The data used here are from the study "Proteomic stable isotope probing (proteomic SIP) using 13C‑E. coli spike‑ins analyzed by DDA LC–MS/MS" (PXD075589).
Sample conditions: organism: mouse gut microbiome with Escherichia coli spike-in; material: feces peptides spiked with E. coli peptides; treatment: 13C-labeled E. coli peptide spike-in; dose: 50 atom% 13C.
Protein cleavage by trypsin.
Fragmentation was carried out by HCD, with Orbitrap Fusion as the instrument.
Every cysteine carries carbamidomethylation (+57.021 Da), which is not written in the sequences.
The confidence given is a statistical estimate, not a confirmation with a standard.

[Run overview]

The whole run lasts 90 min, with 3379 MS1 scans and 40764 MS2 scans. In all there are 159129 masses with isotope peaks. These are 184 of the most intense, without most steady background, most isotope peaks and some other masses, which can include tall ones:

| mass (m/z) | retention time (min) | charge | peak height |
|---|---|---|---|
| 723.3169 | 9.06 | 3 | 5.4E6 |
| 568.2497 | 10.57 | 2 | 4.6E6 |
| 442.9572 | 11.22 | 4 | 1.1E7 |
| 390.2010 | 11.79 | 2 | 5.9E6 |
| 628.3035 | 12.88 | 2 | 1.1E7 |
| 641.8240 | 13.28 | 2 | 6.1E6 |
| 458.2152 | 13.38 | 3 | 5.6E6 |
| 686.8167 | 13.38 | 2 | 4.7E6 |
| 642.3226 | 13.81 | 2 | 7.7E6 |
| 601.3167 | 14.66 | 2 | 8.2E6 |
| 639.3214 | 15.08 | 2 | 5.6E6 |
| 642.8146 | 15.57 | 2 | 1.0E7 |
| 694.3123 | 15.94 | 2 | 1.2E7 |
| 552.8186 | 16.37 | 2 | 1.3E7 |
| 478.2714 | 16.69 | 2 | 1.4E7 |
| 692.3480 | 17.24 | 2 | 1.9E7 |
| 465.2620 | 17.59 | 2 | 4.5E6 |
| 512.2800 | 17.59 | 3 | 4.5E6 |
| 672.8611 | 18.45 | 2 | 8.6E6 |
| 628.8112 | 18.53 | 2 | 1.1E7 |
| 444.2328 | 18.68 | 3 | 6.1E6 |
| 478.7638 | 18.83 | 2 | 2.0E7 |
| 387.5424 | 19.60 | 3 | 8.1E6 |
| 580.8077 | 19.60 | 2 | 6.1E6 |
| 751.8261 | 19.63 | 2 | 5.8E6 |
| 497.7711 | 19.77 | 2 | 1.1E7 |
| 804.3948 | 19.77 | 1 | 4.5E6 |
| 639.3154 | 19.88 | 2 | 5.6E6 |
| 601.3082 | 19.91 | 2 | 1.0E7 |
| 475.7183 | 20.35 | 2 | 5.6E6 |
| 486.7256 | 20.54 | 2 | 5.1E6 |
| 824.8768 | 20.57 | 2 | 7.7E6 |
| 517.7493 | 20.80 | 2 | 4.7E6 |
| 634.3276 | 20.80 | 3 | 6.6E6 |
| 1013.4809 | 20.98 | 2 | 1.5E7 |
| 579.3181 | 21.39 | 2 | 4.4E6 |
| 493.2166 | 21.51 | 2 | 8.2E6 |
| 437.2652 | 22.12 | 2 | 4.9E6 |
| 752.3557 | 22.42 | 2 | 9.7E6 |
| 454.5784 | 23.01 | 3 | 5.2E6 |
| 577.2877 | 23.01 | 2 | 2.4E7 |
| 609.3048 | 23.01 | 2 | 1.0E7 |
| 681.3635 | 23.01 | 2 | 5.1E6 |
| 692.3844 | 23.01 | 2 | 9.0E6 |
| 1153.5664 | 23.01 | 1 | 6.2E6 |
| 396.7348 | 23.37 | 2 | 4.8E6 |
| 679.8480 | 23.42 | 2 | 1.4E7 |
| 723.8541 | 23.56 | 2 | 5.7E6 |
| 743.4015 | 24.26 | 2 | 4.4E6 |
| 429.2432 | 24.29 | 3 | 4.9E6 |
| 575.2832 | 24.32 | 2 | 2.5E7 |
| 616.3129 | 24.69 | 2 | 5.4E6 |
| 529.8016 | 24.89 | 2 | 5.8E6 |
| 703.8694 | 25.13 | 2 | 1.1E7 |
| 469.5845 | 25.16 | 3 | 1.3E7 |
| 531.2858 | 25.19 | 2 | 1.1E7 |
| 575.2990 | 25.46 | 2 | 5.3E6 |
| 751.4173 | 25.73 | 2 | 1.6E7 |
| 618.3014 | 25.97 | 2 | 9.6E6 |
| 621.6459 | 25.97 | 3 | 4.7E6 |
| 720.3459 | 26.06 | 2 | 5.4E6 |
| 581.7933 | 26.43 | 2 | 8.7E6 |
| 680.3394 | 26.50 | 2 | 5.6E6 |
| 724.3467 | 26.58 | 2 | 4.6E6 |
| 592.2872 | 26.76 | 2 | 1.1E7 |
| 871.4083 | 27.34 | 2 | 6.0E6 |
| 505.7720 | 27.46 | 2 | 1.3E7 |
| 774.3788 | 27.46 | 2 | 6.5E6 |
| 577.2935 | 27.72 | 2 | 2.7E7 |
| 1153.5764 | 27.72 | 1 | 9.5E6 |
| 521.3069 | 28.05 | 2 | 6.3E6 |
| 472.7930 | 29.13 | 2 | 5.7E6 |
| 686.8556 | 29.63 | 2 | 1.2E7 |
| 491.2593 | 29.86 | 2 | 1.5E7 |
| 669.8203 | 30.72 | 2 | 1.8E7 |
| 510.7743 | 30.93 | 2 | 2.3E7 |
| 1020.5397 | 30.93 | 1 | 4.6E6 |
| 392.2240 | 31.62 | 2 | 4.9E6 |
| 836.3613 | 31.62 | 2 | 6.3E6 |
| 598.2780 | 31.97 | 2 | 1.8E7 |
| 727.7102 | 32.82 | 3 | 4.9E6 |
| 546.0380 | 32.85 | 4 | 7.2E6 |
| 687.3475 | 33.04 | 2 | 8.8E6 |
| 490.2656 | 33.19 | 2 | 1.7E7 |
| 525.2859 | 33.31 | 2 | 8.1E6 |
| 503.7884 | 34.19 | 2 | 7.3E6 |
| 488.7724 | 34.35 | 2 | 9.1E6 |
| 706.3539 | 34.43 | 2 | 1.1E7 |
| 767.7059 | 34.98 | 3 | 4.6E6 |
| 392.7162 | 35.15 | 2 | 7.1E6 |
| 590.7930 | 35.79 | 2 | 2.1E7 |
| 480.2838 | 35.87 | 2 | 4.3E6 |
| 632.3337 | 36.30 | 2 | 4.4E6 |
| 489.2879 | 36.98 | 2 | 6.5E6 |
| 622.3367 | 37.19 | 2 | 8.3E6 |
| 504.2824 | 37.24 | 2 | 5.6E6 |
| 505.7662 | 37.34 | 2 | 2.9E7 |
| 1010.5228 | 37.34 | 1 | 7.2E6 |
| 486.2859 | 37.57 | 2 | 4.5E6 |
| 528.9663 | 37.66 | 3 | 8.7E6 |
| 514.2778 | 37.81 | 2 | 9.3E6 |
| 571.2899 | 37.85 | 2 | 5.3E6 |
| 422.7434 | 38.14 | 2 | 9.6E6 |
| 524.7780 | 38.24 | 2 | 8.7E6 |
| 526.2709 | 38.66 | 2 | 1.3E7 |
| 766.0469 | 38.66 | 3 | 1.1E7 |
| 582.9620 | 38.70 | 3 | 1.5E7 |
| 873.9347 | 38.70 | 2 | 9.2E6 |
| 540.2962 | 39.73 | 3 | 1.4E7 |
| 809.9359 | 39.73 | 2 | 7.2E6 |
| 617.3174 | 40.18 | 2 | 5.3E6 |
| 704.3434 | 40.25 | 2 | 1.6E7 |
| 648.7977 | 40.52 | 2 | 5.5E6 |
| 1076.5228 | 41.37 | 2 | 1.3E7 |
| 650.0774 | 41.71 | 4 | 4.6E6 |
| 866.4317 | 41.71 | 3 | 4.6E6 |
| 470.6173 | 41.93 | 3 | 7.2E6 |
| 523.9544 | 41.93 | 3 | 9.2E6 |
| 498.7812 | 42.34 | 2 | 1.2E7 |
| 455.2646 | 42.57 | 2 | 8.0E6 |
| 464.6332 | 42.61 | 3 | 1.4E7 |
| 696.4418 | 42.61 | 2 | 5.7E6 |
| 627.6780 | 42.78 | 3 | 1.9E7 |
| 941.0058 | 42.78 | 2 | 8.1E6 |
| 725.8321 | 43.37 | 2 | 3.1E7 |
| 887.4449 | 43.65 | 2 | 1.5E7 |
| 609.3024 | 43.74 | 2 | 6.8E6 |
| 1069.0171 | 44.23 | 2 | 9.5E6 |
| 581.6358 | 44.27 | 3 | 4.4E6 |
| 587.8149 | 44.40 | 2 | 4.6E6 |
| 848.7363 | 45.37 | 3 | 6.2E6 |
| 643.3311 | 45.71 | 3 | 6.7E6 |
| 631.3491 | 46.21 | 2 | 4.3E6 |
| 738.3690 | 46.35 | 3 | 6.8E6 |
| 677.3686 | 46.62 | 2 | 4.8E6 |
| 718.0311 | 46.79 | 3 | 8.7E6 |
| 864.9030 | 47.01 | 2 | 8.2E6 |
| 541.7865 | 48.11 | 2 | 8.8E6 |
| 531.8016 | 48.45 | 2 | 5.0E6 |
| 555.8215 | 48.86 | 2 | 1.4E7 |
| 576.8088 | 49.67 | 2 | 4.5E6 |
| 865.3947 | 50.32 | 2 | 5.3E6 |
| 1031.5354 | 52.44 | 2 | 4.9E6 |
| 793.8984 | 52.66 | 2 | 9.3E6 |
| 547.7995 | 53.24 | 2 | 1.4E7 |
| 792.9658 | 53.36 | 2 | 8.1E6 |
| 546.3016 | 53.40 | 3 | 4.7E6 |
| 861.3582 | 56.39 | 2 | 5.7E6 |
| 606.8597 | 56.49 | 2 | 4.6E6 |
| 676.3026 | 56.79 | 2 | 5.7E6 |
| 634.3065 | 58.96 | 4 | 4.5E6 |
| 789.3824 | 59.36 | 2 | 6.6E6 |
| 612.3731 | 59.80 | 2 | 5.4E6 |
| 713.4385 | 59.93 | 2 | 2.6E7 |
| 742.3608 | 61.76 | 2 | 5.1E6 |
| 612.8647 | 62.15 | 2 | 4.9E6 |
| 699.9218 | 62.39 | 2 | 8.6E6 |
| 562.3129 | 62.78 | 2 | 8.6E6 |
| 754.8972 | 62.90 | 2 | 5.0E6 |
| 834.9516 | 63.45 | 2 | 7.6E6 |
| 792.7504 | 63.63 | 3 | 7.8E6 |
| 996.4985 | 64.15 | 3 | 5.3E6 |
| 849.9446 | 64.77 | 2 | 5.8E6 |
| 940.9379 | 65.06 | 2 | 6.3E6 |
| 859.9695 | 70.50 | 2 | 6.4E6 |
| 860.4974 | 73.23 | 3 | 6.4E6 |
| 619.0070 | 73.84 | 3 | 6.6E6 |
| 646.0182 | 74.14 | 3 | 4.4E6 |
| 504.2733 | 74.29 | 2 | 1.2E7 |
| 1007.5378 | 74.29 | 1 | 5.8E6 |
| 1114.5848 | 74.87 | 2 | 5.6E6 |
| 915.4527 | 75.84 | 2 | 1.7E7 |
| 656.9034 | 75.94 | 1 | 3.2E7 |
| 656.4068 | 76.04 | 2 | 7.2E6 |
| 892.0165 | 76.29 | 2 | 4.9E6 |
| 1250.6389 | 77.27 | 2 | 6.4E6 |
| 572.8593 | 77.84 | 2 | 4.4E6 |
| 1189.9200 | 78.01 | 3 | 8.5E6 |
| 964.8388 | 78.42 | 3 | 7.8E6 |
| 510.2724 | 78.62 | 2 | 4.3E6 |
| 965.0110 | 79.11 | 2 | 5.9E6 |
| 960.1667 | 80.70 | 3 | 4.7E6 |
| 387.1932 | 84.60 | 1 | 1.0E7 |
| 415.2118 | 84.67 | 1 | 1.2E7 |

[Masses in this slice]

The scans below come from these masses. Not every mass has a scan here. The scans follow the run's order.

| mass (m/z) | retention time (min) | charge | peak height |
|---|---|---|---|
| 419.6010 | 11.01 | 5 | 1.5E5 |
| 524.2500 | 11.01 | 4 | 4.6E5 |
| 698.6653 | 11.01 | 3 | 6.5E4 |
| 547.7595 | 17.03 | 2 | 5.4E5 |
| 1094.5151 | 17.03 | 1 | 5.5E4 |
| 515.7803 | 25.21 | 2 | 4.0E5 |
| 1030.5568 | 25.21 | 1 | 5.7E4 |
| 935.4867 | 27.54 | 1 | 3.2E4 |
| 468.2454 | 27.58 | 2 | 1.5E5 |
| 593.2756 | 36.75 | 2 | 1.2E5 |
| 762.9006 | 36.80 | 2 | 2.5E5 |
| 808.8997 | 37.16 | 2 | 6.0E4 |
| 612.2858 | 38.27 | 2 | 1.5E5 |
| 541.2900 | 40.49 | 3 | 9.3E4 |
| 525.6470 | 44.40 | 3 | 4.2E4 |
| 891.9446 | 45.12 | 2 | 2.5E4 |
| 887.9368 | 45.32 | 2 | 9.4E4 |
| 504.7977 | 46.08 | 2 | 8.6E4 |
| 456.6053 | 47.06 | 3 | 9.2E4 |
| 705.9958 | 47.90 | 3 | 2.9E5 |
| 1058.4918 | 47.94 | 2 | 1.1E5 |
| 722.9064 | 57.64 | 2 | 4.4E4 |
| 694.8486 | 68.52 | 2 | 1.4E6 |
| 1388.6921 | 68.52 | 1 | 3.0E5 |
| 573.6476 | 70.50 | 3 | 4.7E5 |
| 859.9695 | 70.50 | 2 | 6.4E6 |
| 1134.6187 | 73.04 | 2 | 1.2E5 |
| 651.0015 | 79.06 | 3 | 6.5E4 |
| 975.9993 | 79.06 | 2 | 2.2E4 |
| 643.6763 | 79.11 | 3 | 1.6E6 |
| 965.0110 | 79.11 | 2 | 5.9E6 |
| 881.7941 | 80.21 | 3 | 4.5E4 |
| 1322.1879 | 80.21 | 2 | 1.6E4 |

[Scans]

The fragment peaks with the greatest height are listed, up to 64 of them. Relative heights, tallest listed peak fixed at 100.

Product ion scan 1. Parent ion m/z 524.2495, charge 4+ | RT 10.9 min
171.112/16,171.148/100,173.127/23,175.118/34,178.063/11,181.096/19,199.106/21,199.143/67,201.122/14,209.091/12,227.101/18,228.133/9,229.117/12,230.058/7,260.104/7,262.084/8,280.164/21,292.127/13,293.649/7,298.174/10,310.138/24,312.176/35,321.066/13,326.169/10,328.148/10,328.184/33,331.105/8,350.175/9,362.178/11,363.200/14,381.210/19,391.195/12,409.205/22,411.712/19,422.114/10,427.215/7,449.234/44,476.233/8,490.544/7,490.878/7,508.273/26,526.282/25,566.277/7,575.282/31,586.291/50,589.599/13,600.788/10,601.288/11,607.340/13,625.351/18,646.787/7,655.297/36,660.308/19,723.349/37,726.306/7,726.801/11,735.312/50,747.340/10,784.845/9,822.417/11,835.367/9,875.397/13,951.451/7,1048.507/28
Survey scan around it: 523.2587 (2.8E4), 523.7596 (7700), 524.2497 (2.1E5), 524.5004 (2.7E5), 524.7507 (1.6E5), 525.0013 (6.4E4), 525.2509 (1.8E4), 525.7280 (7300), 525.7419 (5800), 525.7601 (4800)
Annotated peaks:
171.112	internal-PT-CO
171.148	a2
173.127	internal-TV-CO
175.118	y1
181.096	internal-PT-H2O
199.106	internal-PT
199.143	b2
201.122	internal-TV
209.091	internal-EP-H2O
227.101	internal-EP
229.117	internal-VE
260.104	internal-VC
262.084	internal-CT
280.164	internal-PTV-H2O
293.649	y4++
298.174	internal-PTV
310.138	internal-EPT-H2O
312.176	y2
321.066	internal-CC
326.169	internal-VEP
328.148	internal-EPT
328.184	b3
350.175	y8+++
362.178	y5++
411.712	y6++
422.114	internal-CCT
427.215	internal-VEPT
449.234	y3
476.233	y7++
490.544	y11+++
490.878	y11+++ M+1
508.273	b5-H2O
526.282	b5
566.277	y9-H2O++
575.282	y9++
586.291	y4
589.599	y14+++
607.340	b6-H2O
625.351	b6
646.787	y10-NH3++
655.297	y10++
723.349	y5
726.306	y11-H2O++
726.801	y11-NH3++
735.312	y11++
784.845	y12++
822.417	y6
835.367	y13++
951.451	y7
1048.507	y8
Sequences that fit:
* VVEPTVCCTPEVHHHHR (prob. 0.99)

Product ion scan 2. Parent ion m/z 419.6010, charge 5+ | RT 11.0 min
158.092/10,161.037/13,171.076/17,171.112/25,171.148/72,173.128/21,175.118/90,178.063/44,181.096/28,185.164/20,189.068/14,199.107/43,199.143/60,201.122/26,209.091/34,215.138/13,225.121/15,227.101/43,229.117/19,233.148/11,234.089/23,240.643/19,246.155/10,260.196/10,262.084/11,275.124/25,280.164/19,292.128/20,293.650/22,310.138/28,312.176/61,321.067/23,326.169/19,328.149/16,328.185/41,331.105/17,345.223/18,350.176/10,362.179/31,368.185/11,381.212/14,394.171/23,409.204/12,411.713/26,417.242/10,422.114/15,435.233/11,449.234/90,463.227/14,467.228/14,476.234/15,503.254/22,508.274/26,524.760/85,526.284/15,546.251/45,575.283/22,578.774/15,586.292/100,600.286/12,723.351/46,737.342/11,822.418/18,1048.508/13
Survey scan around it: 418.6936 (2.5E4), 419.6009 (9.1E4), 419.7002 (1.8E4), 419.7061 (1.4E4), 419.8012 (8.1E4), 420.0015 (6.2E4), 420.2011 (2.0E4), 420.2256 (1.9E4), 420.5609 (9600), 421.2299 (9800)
The same neutral mass as scan 1, at another charge and at about the same time. Recurring here: that scan's y5, y5++, y6, y6++, y7++, y8, y8+++ and y9++.
Annotated peaks:
158.092	y1-NH3
171.112	internal-PT-CO
171.148	a2
173.128	internal-TV-CO
175.118	y1
181.096	internal-PT-H2O
199.107	internal-PT
199.143	b2
201.122	internal-TV
209.091	internal-EP-H2O
225.121	y3++
227.101	internal-EP
229.117	internal-VE
234.089	internal-CT-CO
262.084	internal-CT
275.124	internal-HH
293.650	y4++
310.138	internal-EPT-H2O
312.176	y2
321.067	internal-CC
326.169	internal-VEP
328.149	internal-EPT
328.185	b3
350.176	y8+++
362.179	y5++
411.713	y6++
422.114	internal-CCT
449.234	y3
463.227	internal-PEVH
467.228	y7-H2O++
476.234	y7++
508.274	b5-H2O
524.760	y8++
526.284	b5
575.283	y9++
586.292	y4
600.286	internal-PEVHH
723.351	y5
737.342	internal-PEVHHH
822.418	y6
1048.508	y8
Sequences that fit:
* VVEPTVCCTPEVHHHHR (prob. 0.99)

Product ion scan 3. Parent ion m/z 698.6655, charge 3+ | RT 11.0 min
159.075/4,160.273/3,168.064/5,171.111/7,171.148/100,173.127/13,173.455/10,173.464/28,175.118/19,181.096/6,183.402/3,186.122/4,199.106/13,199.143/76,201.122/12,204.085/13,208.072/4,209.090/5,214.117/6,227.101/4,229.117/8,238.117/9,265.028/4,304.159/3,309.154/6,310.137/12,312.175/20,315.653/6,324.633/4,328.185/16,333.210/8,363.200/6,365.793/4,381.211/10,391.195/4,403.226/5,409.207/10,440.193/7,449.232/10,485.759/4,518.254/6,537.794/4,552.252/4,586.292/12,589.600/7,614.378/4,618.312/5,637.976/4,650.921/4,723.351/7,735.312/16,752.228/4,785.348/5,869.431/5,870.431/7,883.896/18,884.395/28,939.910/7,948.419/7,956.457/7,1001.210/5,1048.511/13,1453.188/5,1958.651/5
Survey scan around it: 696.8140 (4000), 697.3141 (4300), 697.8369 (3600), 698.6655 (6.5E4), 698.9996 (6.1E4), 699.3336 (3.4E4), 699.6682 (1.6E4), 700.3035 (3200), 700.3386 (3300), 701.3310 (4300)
The same neutral mass as scan 1, at another charge and at about the same time. The peaks in common include that scan's y1, y2, y3, y4, y5, y8, y11++ and y14+++.
Annotated peaks:
171.111	internal-PT-CO
171.148	a2
173.127	internal-TV-CO
175.118	y1
181.096	internal-PT-H2O
199.106	internal-PT
199.143	b2
201.122	internal-TV
209.090	internal-EP-H2O
227.101	internal-EP
229.117	internal-VE
312.175	y2
328.185	b3
449.232	y3
586.292	y4
589.600	y14+++
723.351	y5
735.312	y11++
883.896	y14++
884.395	y14++ M+1
939.910	y15-NH3++
948.419	y15++
1048.511	y8
Sequences that fit:
* VVEPTVCCTPEVHHHHR (prob. 0.99)

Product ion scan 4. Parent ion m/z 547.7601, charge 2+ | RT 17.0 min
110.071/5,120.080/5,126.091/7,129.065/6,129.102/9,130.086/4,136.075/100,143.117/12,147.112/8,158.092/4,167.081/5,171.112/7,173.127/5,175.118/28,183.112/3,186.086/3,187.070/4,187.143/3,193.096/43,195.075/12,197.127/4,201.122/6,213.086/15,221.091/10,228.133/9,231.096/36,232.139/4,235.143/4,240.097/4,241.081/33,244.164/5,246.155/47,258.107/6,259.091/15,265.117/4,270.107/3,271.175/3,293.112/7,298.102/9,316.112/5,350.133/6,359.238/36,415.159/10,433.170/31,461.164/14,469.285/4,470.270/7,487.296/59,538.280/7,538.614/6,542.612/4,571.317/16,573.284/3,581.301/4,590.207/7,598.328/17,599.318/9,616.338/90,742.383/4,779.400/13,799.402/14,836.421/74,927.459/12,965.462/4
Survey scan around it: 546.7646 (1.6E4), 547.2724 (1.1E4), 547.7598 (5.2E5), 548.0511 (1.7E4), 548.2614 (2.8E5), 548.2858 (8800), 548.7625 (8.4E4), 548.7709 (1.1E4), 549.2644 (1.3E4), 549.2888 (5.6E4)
Annotated peaks:
136.075	imm(Y)
158.092	y1-NH3
175.118	y1
187.070	internal-EG
193.096	internal-GY-CO
221.091	internal-GY
231.096	a2
240.097	internal-EQ-H2O
241.081	b2-H2O
246.155	y2
258.107	internal-EQ
259.091	b2
265.117	internal-YE-CO
293.112	internal-YE
298.102	b3-H2O
316.112	b3
350.133	internal-EGY
359.238	y3
461.164	b4-H2O
469.285	y4-H2O
470.270	y4-NH3
487.296	y4
590.207	b5-H2O
598.328	y5-H2O
599.318	y5-NH3
616.338	y5
779.400	y6
836.421	y7
965.462	y8
Sequences that fit:
* EEGYEQIAR (prob. 0.99)

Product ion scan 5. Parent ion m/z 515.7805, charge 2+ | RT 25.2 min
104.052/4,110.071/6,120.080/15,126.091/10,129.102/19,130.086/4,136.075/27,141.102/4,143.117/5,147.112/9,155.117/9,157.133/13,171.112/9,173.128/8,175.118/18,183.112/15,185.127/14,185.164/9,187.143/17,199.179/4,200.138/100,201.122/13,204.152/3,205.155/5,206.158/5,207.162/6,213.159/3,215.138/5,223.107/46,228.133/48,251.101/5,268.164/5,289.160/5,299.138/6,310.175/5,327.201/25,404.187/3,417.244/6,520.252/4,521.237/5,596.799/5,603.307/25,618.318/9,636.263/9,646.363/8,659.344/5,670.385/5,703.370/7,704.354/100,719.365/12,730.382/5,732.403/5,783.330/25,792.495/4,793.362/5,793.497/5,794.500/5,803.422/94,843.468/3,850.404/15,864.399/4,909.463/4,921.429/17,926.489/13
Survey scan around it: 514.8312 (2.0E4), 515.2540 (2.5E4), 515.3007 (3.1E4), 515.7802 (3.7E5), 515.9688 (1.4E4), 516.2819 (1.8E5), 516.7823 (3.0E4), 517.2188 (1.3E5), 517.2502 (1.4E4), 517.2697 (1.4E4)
Annotated peaks:
173.128	internal-VT-CO
175.118	y1
183.112	internal-VT-H2O
185.164	internal-LV-CO
200.138	a2
201.122	internal-VT
213.159	internal-LV
228.133	b2
310.175	b3-NH3
327.201	b3
417.244	y3
603.307	y5
704.354	y6
803.422	y7
Sequences that fit:
* NLVTGEIER (prob. 0.98)

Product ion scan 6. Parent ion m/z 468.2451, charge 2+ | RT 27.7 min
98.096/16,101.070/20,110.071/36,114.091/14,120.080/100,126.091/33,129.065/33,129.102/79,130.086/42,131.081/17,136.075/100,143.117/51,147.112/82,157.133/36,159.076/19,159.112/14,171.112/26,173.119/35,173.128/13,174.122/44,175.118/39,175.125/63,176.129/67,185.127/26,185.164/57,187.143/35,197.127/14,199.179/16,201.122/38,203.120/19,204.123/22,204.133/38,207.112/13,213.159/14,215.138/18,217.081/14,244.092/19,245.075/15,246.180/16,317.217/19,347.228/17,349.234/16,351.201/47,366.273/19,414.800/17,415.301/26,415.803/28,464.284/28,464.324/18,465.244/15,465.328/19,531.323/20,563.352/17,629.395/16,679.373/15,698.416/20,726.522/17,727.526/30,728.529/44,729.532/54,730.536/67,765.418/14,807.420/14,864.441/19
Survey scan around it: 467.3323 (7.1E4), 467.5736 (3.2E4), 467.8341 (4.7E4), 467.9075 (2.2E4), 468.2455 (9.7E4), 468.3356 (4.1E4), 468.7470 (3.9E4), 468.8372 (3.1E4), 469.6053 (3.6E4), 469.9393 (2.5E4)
Annotated peaks:
101.070	a2
120.080	imm(F)
129.065	b2
129.102	y1-H2O
130.086	y1-NH3
147.112	y1
204.133	y2
244.092	b3
351.201	y3
464.284	y4
563.352	y5
807.420	y7
864.441	y8
Sequences that fit:
* AGDEVLFGK (prob. 0.99)

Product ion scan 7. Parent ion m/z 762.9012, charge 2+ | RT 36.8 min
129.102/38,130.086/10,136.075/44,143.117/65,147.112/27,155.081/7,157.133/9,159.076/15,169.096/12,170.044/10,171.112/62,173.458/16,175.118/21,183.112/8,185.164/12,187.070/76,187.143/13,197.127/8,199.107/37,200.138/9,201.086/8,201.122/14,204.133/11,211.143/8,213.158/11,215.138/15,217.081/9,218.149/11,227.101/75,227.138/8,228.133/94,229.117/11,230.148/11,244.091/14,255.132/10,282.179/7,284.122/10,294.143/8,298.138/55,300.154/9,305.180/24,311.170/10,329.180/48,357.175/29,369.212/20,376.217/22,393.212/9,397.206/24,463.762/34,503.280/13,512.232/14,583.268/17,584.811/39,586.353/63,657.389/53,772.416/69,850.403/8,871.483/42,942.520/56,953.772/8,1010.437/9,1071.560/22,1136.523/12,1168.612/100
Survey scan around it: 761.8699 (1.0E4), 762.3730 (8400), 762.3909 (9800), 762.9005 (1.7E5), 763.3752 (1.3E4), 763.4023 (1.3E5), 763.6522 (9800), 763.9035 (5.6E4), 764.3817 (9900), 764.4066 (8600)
Annotated peaks:
129.102	y1-H2O
130.086	y1-NH3
143.117	a2
147.112	y1
159.076	internal-AS
169.096	internal-AP
171.112	b2
187.070	internal-GE
199.107	internal-EP-CO
200.138	a3
201.086	internal-EA
201.122	y2-NH3
211.143	internal-PI
218.149	y2
227.101	internal-EP
228.133	b3
282.179	internal-API
284.122	internal-GEP
298.138	internal-PEA
300.154	internal-LGE
305.180	y3
329.180	a4
357.175	b4
369.212	internal-PIAS
376.217	y4
397.206	internal-LGEP
512.232	internal-PEAVD
583.268	b6
584.811	y12++
586.353	y6
657.389	y7
772.416	y8
871.483	y9
942.520	y10
1071.560	y11
1168.612	y12
Sequences that fit:
* GLGEPEAVDAPIASAK (prob. 0.99)

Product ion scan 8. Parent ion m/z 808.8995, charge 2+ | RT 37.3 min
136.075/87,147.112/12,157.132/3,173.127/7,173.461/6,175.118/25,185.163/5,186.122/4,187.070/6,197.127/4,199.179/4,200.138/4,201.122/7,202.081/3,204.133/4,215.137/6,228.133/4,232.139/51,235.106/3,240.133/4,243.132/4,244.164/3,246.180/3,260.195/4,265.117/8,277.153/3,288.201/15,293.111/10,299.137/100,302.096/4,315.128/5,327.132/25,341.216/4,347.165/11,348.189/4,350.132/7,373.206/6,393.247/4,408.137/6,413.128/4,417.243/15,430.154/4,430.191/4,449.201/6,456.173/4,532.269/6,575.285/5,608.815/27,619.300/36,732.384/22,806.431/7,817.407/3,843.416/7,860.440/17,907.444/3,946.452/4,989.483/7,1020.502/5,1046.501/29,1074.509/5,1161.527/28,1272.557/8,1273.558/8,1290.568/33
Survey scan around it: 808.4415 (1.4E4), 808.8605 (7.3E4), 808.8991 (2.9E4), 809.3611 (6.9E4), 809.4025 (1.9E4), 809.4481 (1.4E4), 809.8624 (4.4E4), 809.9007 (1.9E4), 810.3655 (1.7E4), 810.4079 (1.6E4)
Annotated peaks:
173.127	a2
175.118	y1
201.122	b2
232.139	y2
430.191	b5
575.285	y6
817.407	y8
946.452	y9
1074.509	y10
Sequences that fit:
* ISDGGIQEEISQGAGR (prob. 0.85)

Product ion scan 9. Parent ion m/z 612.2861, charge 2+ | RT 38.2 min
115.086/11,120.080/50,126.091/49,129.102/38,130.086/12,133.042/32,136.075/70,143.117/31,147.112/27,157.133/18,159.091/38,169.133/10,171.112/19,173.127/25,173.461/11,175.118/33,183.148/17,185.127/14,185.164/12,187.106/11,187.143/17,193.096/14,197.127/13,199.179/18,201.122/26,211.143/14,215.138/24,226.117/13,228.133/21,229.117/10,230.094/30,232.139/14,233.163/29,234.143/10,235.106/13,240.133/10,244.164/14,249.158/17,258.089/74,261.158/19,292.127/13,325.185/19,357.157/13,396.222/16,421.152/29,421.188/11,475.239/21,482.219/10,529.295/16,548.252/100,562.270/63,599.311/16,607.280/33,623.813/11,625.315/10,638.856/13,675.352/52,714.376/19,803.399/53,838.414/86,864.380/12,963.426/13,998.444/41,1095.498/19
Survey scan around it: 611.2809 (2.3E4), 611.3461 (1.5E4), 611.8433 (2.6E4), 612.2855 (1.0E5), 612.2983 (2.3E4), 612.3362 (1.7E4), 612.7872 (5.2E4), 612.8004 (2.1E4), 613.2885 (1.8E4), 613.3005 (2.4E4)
Annotated peaks:
133.042	imm(C(cam))
136.075	imm(Y)
159.091	imm(W)
175.118	y1
226.117	b3
232.139	y2
421.152	internal-PCY
475.239	y4
548.252	y9++
562.270	y5
675.352	y6
838.414	y7
998.444	y8
1095.498	y9
Sequences that fit:
* GAPCYISGWGR (prob. 0.99)

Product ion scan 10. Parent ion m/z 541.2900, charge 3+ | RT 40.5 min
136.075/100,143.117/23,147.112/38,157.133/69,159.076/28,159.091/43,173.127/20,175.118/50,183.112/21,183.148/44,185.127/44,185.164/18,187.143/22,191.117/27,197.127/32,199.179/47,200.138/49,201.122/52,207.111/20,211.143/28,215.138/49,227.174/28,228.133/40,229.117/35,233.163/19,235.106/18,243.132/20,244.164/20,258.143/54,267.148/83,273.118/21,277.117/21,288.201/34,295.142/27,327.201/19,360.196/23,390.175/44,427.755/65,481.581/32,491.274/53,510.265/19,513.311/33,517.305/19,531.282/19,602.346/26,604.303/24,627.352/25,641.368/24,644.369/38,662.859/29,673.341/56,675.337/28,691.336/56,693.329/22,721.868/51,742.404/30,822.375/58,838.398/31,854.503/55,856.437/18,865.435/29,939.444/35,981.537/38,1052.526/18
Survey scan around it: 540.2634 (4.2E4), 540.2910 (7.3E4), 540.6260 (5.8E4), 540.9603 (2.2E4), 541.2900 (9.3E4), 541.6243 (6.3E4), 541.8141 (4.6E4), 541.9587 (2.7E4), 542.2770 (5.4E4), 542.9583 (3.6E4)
Annotated peaks:
136.075	imm(Y)
159.076	b2
175.118	y1
273.118	b3
604.303	y5
675.337	y6
838.398	y7
939.444	y8
1052.526	y9
Sequences that fit:
* SANIALLTYADGEKR (prob. 0.90)

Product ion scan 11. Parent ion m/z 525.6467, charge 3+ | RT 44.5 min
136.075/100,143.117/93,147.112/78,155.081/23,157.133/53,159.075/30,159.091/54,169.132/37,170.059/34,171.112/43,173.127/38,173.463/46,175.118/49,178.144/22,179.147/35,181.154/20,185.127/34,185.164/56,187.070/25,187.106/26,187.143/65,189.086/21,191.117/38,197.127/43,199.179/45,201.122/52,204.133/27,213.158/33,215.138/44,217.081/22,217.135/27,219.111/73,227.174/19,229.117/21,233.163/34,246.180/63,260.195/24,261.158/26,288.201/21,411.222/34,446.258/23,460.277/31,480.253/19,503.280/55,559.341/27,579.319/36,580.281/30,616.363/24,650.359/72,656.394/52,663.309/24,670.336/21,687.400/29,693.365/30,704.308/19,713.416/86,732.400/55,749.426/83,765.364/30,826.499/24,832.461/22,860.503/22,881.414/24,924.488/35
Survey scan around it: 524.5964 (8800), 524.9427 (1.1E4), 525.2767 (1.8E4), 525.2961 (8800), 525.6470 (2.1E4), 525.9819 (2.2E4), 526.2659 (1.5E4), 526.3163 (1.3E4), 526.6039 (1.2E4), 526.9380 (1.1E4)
Annotated peaks:
147.112	y1
155.081	b2-H2O
246.180	y2
411.222	internal-PVVD
460.277	y4
480.253	b5
559.341	y5
579.319	b6
650.359	b7
656.394	y6
713.416	y7
749.426	b8
826.499	y8
Sequences that fit:
* ATGHIVAVIGPVVDVK (prob. 0.99)

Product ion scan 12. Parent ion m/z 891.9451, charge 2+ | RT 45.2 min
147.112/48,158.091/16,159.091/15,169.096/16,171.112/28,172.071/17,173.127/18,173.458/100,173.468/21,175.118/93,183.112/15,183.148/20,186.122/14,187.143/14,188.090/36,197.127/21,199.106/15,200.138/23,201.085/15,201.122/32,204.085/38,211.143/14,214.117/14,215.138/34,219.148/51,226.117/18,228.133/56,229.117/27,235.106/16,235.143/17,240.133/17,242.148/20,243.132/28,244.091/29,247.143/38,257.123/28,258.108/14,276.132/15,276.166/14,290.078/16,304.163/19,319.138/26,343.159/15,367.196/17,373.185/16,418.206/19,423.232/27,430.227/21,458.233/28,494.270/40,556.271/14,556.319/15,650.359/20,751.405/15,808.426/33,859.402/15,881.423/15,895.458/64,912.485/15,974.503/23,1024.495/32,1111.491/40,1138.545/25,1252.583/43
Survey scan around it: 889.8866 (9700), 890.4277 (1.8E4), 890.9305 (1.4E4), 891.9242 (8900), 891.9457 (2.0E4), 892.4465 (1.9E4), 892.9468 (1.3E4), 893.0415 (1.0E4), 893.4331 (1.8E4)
Annotated peaks:
158.091	y1-NH3
175.118	y1
219.148	a2
228.133	internal-GVA
247.143	b2
276.166	y2
304.163	b3
319.138	internal-FGN
418.206	b4
423.232	y3
494.270	y4
650.359	y6
751.405	y7
808.426	y8
895.458	y9
1024.495	y10
1138.545	y11
1252.583	y12
Sequences that fit:
* VFGNLNNESGTGVAFTR (prob. 0.99)

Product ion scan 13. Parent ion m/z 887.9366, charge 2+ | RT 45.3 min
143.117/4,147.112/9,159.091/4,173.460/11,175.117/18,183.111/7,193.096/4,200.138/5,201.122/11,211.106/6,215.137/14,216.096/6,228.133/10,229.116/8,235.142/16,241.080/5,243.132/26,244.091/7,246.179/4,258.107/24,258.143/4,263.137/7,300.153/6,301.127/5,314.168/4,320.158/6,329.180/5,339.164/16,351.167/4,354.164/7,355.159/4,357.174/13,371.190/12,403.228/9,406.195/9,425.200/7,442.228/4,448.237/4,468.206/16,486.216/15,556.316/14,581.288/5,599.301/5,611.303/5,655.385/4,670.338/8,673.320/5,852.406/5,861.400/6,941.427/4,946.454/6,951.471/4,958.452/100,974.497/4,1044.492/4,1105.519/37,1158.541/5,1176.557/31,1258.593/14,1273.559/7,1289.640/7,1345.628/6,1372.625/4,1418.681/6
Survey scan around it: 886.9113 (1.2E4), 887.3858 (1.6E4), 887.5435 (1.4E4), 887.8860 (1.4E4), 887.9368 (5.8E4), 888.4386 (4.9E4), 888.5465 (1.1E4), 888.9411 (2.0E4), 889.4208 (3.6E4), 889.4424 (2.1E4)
Annotated peaks:
175.117	y1
200.138	internal-VQ-CO
201.122	a2
211.106	b2-H2O
215.137	internal-EL-CO
216.096	internal-GSA
228.133	internal-VQ
229.116	b2
243.132	internal-EL
244.091	internal-QD
258.107	internal-QE
314.168	internal-ELA
329.180	a3
339.164	b3-H2O
357.174	b3
371.190	internal-QEL
403.228	y3
442.228	internal-QELA
468.206	b4-H2O
486.216	b4
581.288	b5-H2O
599.301	b5
670.338	b6
861.400	y8
941.427	y9-NH3
958.452	y9
1105.519	y10
1158.541	y11-H2O
1176.557	y11
1289.640	y12
1372.625	b13
1418.681	y13
Sequences that fit:
* Q[+0.9840]VQELAFPGSAQDVER (prob. 0.98)

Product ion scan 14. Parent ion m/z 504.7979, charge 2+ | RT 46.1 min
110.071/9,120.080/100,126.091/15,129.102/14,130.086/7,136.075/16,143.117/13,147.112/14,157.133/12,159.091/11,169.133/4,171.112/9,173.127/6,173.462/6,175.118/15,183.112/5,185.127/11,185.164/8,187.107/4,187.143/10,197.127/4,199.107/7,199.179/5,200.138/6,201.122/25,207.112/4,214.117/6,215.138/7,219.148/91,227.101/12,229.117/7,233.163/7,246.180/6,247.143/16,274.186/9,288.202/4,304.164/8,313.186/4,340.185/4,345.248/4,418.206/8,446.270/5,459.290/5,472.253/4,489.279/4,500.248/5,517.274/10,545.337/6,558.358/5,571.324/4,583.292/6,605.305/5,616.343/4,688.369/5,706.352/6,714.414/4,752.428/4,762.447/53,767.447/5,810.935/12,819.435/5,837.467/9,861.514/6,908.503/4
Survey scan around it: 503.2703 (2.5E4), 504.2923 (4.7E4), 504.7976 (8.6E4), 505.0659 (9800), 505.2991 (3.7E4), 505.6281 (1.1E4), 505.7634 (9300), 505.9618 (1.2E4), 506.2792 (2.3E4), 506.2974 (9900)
Annotated peaks:
120.080	imm(F)
129.102	y1-H2O
130.086	y1-NH3
147.112	y1
214.117	internal-VN
219.148	a2
246.180	y2
247.143	b2
304.164	b3
313.186	internal-VNV
345.248	y3
418.206	internal-GFVN
459.290	y4
558.358	y5
762.447	y7
861.514	y8
Sequences that fit:
* FVGFVNVVK (prob. 0.99)

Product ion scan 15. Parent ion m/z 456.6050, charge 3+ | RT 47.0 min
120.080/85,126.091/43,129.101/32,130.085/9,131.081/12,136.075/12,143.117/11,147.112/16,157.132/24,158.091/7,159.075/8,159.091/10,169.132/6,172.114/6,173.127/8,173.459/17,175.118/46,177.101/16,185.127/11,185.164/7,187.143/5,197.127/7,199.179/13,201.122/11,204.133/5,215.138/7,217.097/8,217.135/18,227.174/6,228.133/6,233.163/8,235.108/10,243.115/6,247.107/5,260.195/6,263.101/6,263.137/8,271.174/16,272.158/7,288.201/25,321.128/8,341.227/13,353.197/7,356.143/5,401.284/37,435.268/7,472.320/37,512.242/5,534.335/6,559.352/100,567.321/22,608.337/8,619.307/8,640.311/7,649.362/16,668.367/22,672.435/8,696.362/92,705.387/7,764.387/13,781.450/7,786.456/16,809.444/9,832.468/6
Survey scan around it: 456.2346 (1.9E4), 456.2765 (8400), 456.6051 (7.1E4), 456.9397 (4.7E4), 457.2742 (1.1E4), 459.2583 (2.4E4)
Annotated peaks:
131.081	internal-SA-CO
157.132	a2
158.091	y1-NH3
159.075	internal-SA
173.127	internal-IS-CO
175.118	y1
185.127	b2
199.179	internal-IL-CO
201.122	internal-IS
227.174	internal-IL
271.174	y2-NH3
272.158	internal-ISA
288.201	y2
341.227	b3
356.143	internal-PEE
401.284	y3
472.320	y4
512.242	internal-RPEE
559.352	y5
567.321	b5
668.367	a6
672.435	y6
696.362	b6
781.450	a7
809.444	b7
Sequences that fit:
* AIRPEEISAILR (prob. 0.99)

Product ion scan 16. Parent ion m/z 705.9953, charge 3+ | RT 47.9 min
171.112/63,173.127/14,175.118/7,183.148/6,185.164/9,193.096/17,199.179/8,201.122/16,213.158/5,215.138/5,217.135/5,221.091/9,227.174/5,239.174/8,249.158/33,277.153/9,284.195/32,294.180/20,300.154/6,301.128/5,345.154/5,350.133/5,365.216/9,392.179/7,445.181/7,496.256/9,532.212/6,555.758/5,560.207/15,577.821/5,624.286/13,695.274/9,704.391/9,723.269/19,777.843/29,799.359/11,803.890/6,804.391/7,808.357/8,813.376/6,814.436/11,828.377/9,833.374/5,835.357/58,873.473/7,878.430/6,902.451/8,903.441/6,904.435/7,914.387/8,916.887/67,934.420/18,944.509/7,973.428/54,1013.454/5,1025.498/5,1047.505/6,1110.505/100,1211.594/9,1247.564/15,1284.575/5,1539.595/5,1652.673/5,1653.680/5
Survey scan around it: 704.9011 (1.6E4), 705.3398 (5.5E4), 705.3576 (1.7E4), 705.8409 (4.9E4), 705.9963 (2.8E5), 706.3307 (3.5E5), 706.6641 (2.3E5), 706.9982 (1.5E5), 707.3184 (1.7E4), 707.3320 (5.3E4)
Annotated peaks:
171.112	b2
185.164	internal-VL-CO
213.158	internal-VL
277.153	y2-NH3
284.195	b3
294.180	y2
301.128	internal-YH
365.216	y3
392.179	internal-LYD
445.181	internal-GSYH
496.256	y4
555.758	y10++
624.286	y11++
777.843	y14++
799.359	y7
835.357	y15++
914.387	y8
916.887	y16++
973.428	y17++
1013.454	y9
1110.505	y10
1247.564	y11
1652.673	y15-NH3
1653.680	y15-NH3 M+1
Sequences that fit:
* AVLYDGSYHPVDSSEMAFK (prob. 0.99)

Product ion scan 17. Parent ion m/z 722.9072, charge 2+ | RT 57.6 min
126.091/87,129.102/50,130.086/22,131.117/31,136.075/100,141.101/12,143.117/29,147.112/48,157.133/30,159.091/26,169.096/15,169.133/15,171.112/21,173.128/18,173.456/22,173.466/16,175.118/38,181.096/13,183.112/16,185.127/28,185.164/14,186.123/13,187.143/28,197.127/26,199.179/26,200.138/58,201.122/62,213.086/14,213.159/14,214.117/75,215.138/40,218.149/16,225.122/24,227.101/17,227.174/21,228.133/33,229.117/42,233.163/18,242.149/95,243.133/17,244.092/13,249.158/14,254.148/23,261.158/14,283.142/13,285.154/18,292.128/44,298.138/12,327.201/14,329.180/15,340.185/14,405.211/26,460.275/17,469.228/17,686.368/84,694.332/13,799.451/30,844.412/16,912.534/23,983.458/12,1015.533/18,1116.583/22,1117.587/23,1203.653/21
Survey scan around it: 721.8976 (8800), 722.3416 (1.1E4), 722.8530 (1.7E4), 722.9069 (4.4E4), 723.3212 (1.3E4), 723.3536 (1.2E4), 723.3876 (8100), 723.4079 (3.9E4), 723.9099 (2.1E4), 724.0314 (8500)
Annotated peaks:
129.102	y1-H2O
130.086	y1-NH3
136.075	imm(Y)
147.112	y1
200.138	y2-H2O
201.122	y2-NH3
218.149	y2
225.122	b2-NH3
242.149	b2
329.180	y3-H2O
340.185	internal-IPE
405.211	b3
460.275	y4
469.228	internal-PELE
686.368	y6
799.451	y7
912.534	y8
1203.653	y10
Sequences that fit:
* LQYQIIPELEAK (prob. 0.99)

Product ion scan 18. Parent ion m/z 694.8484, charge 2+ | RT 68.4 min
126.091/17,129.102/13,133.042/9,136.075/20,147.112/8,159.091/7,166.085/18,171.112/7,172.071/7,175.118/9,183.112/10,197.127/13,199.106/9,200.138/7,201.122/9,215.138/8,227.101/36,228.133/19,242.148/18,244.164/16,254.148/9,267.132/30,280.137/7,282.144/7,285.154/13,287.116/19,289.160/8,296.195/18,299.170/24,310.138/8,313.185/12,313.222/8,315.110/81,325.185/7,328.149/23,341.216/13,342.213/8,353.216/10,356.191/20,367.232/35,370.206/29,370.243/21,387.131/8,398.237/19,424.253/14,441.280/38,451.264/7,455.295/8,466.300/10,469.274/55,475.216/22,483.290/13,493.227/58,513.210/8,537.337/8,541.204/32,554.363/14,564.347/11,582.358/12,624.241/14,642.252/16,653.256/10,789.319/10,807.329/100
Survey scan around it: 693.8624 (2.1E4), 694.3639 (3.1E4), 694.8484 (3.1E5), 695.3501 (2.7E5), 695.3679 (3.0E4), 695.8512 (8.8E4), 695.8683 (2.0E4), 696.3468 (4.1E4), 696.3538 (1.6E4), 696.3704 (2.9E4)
Annotated peaks:
133.042	imm(C(cam))
166.085	y1
228.133	internal-GVA
242.148	b3
267.132	y2
299.170	b4
310.138	internal-PET-H2O
315.110	internal-PGC
328.149	internal-PET
341.216	internal-ALGV
370.243	a5
387.131	internal-CPE
398.237	b5
441.280	a6
451.264	b6-H2O
469.274	b6
475.216	y4-H2O
493.227	y4
541.204	internal-PGCPE
554.363	a7
564.347	b7-H2O
582.358	b7
642.252	internal-PGCPET
653.256	y5
789.319	y7-H2O
807.329	y7
Sequences that fit:
* GALGVAIPGCPETF (prob. 0.99)

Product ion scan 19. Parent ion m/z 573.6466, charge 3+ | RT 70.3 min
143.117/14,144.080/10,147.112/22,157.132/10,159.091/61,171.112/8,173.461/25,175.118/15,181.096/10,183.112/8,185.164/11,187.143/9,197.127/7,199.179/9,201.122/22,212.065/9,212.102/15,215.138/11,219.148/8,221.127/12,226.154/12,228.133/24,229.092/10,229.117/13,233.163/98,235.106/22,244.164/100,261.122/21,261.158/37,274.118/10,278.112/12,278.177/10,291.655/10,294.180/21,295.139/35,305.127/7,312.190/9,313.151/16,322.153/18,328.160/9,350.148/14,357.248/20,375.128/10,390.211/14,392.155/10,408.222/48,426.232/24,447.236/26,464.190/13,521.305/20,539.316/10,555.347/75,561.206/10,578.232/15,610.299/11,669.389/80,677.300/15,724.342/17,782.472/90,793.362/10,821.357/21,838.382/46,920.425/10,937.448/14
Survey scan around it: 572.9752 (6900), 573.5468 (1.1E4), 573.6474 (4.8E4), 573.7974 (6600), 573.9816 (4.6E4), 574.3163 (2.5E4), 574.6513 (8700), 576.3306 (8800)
Annotated peaks:
147.112	y1
159.091	imm(W)
187.143	internal-TL-CO
197.127	internal-TL-H2O
212.102	internal-NP
215.138	internal-TL
226.154	y2-H2O
228.133	internal-IN
229.092	internal-NN
233.163	a2
244.164	y2
261.158	b2
278.112	internal-YN
278.177	y5++
294.180	internal-PTL-H2O
295.139	internal-NPT-H2O
312.190	internal-PTL
313.151	internal-NPT
322.153	internal-WY-CO
328.160	internal-NNV
350.148	internal-WY
357.248	y3
392.155	internal-YNN
426.232	internal-INPT
447.236	b3
464.190	internal-WYN
555.347	y5
578.232	internal-WYNN
610.299	b4
669.389	y6
724.342	b5
782.472	y7
821.357	b6-NH3
838.382	b6
920.425	b7-NH3
937.448	b7
Sequences that fit:
* FIWYNNVINPTLPK (prob. 0.99)

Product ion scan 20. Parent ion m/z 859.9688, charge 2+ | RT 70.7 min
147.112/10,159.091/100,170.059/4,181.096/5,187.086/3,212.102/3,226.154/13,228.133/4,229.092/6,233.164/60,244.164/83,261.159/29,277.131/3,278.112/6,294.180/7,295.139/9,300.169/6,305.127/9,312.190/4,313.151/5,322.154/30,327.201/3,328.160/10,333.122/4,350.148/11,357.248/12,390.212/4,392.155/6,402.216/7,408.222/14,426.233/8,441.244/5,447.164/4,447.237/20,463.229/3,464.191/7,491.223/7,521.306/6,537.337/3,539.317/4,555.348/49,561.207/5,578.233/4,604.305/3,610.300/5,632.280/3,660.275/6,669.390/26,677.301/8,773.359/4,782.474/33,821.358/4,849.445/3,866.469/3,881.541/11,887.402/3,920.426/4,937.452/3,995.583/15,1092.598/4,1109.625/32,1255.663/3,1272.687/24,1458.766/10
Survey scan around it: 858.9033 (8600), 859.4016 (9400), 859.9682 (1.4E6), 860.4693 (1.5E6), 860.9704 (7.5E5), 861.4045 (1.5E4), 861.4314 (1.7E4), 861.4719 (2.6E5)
The same neutral mass as scan 19, at another charge and at about the same time. The peaks in common include scan 19's b4, b7, y1, y2, y3, y5, y6 and y7.
Annotated peaks:
147.112	y1
159.091	imm(W)
212.102	internal-NP
226.154	y2-H2O
228.133	internal-IN
229.092	internal-NN
233.164	a2
244.164	y2
261.159	b2
278.112	internal-YN
294.180	internal-PTL-H2O
295.139	internal-NPT-H2O
300.169	internal-IW
312.190	internal-PTL
313.151	internal-NPT
322.154	internal-WY-CO
327.201	internal-NVI
328.160	internal-NNV
350.148	internal-WY
357.248	y3
392.155	internal-YNN
426.233	internal-INPT
441.244	internal-NNVI
447.237	b3
463.229	internal-IWY
464.191	internal-WYN
491.223	internal-YNNV
537.337	y5-H2O
555.348	y5
578.233	internal-WYNN
610.300	b4
669.390	y6
782.474	y7
821.358	b6-NH3
881.541	y8
920.426	b7-NH3
937.452	b7
995.583	y9
1092.598	y10-NH3
1109.625	y10
1255.663	y11-NH3
1272.687	y11
1458.766	y12
Sequences that fit:
* FIWYNNVINPTLPK (prob. 0.99)

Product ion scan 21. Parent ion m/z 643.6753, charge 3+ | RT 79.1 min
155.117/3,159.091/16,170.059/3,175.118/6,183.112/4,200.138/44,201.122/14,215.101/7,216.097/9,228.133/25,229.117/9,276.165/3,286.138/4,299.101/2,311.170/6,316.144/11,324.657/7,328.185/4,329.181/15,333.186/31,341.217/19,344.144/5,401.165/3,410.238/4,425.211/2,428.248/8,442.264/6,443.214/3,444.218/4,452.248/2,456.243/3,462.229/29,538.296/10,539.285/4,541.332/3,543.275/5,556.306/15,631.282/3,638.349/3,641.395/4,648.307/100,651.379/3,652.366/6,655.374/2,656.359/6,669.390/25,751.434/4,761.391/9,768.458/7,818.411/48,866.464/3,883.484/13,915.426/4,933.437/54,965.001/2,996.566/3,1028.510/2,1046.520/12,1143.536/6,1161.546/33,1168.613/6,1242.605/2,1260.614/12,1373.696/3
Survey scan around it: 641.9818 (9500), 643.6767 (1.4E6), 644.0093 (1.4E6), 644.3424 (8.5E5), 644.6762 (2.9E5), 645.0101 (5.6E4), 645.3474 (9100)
Annotated peaks:
159.091	imm(W)
175.118	y1
183.112	internal-LS-H2O
200.138	a2
201.122	internal-LS
215.101	internal-VD
216.097	internal-SQ
228.133	b2
229.117	internal-DI
276.165	y2
286.138	internal-IDG
311.170	internal-LSQ-H2O
316.144	y5-NH3++
324.657	y5++
328.185	internal-IVD
329.181	internal-LSQ
333.186	y3
341.217	b3
344.144	internal-DID
401.165	internal-DIDG
410.238	b4-H2O
428.248	b4
442.264	internal-ILSQ
443.214	internal-VDID
444.218	y4-H2O
456.243	internal-QIVD
462.229	y4
538.296	b5-H2O
556.306	b5
631.282	y5-NH3
641.395	a6
648.307	y5
651.379	b6-H2O
652.366	b6-NH3
669.390	b6
751.434	b7-NH3
761.391	y6
768.458	b7
818.411	y7
866.464	b8-NH3
883.484	b8
915.426	y8-H2O
933.437	y8
965.001	parent++
996.566	b9
1028.510	y9-H2O
1046.520	y9
1143.536	y10-H2O
1161.546	y10
1168.613	b11
1242.605	y11-H2O
1260.614	y11
1373.696	y12
Sequences that fit:
* NILSQIVDIDGIWEGTR (prob. 0.99)

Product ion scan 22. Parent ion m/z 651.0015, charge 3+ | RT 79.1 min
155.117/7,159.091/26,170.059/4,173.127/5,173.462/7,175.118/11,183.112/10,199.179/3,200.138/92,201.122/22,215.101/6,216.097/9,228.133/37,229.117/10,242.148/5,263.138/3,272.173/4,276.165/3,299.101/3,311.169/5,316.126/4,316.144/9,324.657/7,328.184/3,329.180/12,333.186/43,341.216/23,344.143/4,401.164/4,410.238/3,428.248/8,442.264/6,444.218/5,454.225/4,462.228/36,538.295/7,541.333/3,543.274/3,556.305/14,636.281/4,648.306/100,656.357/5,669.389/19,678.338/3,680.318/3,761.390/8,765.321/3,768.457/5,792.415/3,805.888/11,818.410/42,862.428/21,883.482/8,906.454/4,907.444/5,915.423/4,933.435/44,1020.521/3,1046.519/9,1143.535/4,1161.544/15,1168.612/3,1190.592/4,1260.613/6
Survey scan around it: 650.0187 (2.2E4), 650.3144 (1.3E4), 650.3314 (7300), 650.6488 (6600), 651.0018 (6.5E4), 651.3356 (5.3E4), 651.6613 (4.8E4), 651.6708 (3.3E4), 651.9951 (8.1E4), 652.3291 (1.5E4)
Compared with scan 21, the neutral mass is about 21.98 Da heavier. The peaks in common include scan 21's y3, y4, y5, y5++, y6, y7, y8 and y9. Shifted by that mass: scan 21's b11 to 1190.592.
Annotated peaks:
159.091	imm(W)
173.127	internal-LS-CO
175.118	y1
183.112	internal-LS-H2O
200.138	a2
201.122	internal-LS
216.097	internal-SQ
228.133	b2
229.117	internal-ID
242.148	internal-QI
276.165	y2
311.169	internal-LSQ-H2O
316.126	internal-WE
316.144	y5-NH3++
324.657	y5++
329.180	internal-LSQ
333.186	y3
341.216	b3
410.238	b4-H2O
428.248	b4
442.264	internal-ILSQ
444.218	y4-H2O
462.228	y4
538.295	b5-H2O
556.305	b5
648.306	y5
669.389	b6
761.390	y6
768.457	b7
805.888	y14++
818.410	y7
862.428	y15++
915.423	y8-H2O
933.435	y8
1046.519	y9
1190.592	b11
Sequences that fit:
* NILSQIVDIDGIWEGTR + a sodium ion in place of a proton (+21.982 Da) (site open) (prob. 0.90)

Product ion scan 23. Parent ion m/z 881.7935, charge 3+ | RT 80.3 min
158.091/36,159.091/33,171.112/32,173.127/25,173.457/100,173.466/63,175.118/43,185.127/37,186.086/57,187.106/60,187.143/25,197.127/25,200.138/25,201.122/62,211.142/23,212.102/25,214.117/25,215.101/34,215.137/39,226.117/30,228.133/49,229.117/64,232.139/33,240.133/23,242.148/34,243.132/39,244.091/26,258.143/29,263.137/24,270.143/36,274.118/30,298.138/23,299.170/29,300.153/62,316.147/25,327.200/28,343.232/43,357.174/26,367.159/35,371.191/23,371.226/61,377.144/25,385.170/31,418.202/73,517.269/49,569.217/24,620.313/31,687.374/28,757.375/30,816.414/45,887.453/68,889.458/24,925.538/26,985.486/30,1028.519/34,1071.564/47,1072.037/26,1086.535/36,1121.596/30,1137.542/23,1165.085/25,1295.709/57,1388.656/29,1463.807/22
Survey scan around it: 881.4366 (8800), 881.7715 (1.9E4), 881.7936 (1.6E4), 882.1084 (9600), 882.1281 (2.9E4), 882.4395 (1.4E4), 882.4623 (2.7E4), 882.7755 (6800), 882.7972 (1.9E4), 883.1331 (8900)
Annotated peaks:
158.091	y1-NH3
173.127	a2
175.118	y1
201.122	b2
232.139	y2
240.133	b3-H2O
244.091	internal-GEG
258.143	b3
299.170	internal-ANL
300.153	internal-EAV
327.200	internal-AALA
343.232	a4
357.174	internal-LEN
371.191	internal-AEAV
371.226	b4
418.202	y4
517.269	y5
687.374	y7
816.414	y8
887.453	y9
1071.564	y11
1388.656	b13
Sequences that fit:
* VTGIPTYLENDANLAALAEAVVGEGR (prob. 0.90)

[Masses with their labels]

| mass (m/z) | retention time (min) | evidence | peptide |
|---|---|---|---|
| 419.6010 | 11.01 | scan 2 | VVEPTVCCTPEVHHHHR |
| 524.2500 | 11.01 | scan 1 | VVEPTVCCTPEVHHHHR |
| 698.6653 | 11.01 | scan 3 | VVEPTVCCTPEVHHHHR |
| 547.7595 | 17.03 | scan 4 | EEGYEQIAR |
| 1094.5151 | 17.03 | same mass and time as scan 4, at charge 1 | EEGYEQIAR |
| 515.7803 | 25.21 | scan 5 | NLVTGEIER |
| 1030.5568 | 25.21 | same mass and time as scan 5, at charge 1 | NLVTGEIER |
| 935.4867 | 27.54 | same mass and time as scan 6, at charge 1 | AGDEVLFGK |
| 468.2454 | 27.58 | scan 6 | AGDEVLFGK |
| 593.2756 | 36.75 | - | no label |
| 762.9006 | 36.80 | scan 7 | GLGEPEAVDAPIASAK |
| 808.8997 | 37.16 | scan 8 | ISDGGIQEEISQGAGR |
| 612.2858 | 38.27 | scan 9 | GAPCYISGWGR |
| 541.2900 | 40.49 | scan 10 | SANIALLTYADGEKR |
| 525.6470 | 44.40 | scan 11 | ATGHIVAVIGPVVDVK |
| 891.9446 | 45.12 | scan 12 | VFGNLNNESGTGVAFTR |
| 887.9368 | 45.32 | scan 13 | Q[+0.9840]VQELAFPGSAQDVER |
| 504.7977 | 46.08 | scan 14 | FVGFVNVVK |
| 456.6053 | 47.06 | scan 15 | AIRPEEISAILR |
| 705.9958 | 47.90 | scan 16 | AVLYDGSYHPVDSSEMAFK |
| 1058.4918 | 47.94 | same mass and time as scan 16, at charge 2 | AVLYDGSYHPVDSSEMAFK |
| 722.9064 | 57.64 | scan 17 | LQYQIIPELEAK |
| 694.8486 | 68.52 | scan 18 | GALGVAIPGCPETF |
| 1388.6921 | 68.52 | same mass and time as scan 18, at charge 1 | GALGVAIPGCPETF |
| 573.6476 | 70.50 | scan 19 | FIWYNNVINPTLPK |
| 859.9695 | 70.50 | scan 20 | FIWYNNVINPTLPK |
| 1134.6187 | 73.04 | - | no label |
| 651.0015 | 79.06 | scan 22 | NILSQIVDIDGIWEGTR and a sodium ion in place of a proton (+21.982 Da), position not fixed by the fragments |
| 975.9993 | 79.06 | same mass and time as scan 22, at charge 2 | NILSQIVDIDGIWEGTR plus a sodium ion in place of a proton (+21.982 Da), site not determined |
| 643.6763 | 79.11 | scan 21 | NILSQIVDIDGIWEGTR |
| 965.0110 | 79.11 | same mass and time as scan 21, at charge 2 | NILSQIVDIDGIWEGTR |
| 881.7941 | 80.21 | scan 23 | VTGIPTYLENDANLAALAEAVVGEGR |
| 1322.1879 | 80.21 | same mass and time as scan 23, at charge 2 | VTGIPTYLENDANLAALAEAVVGEGR |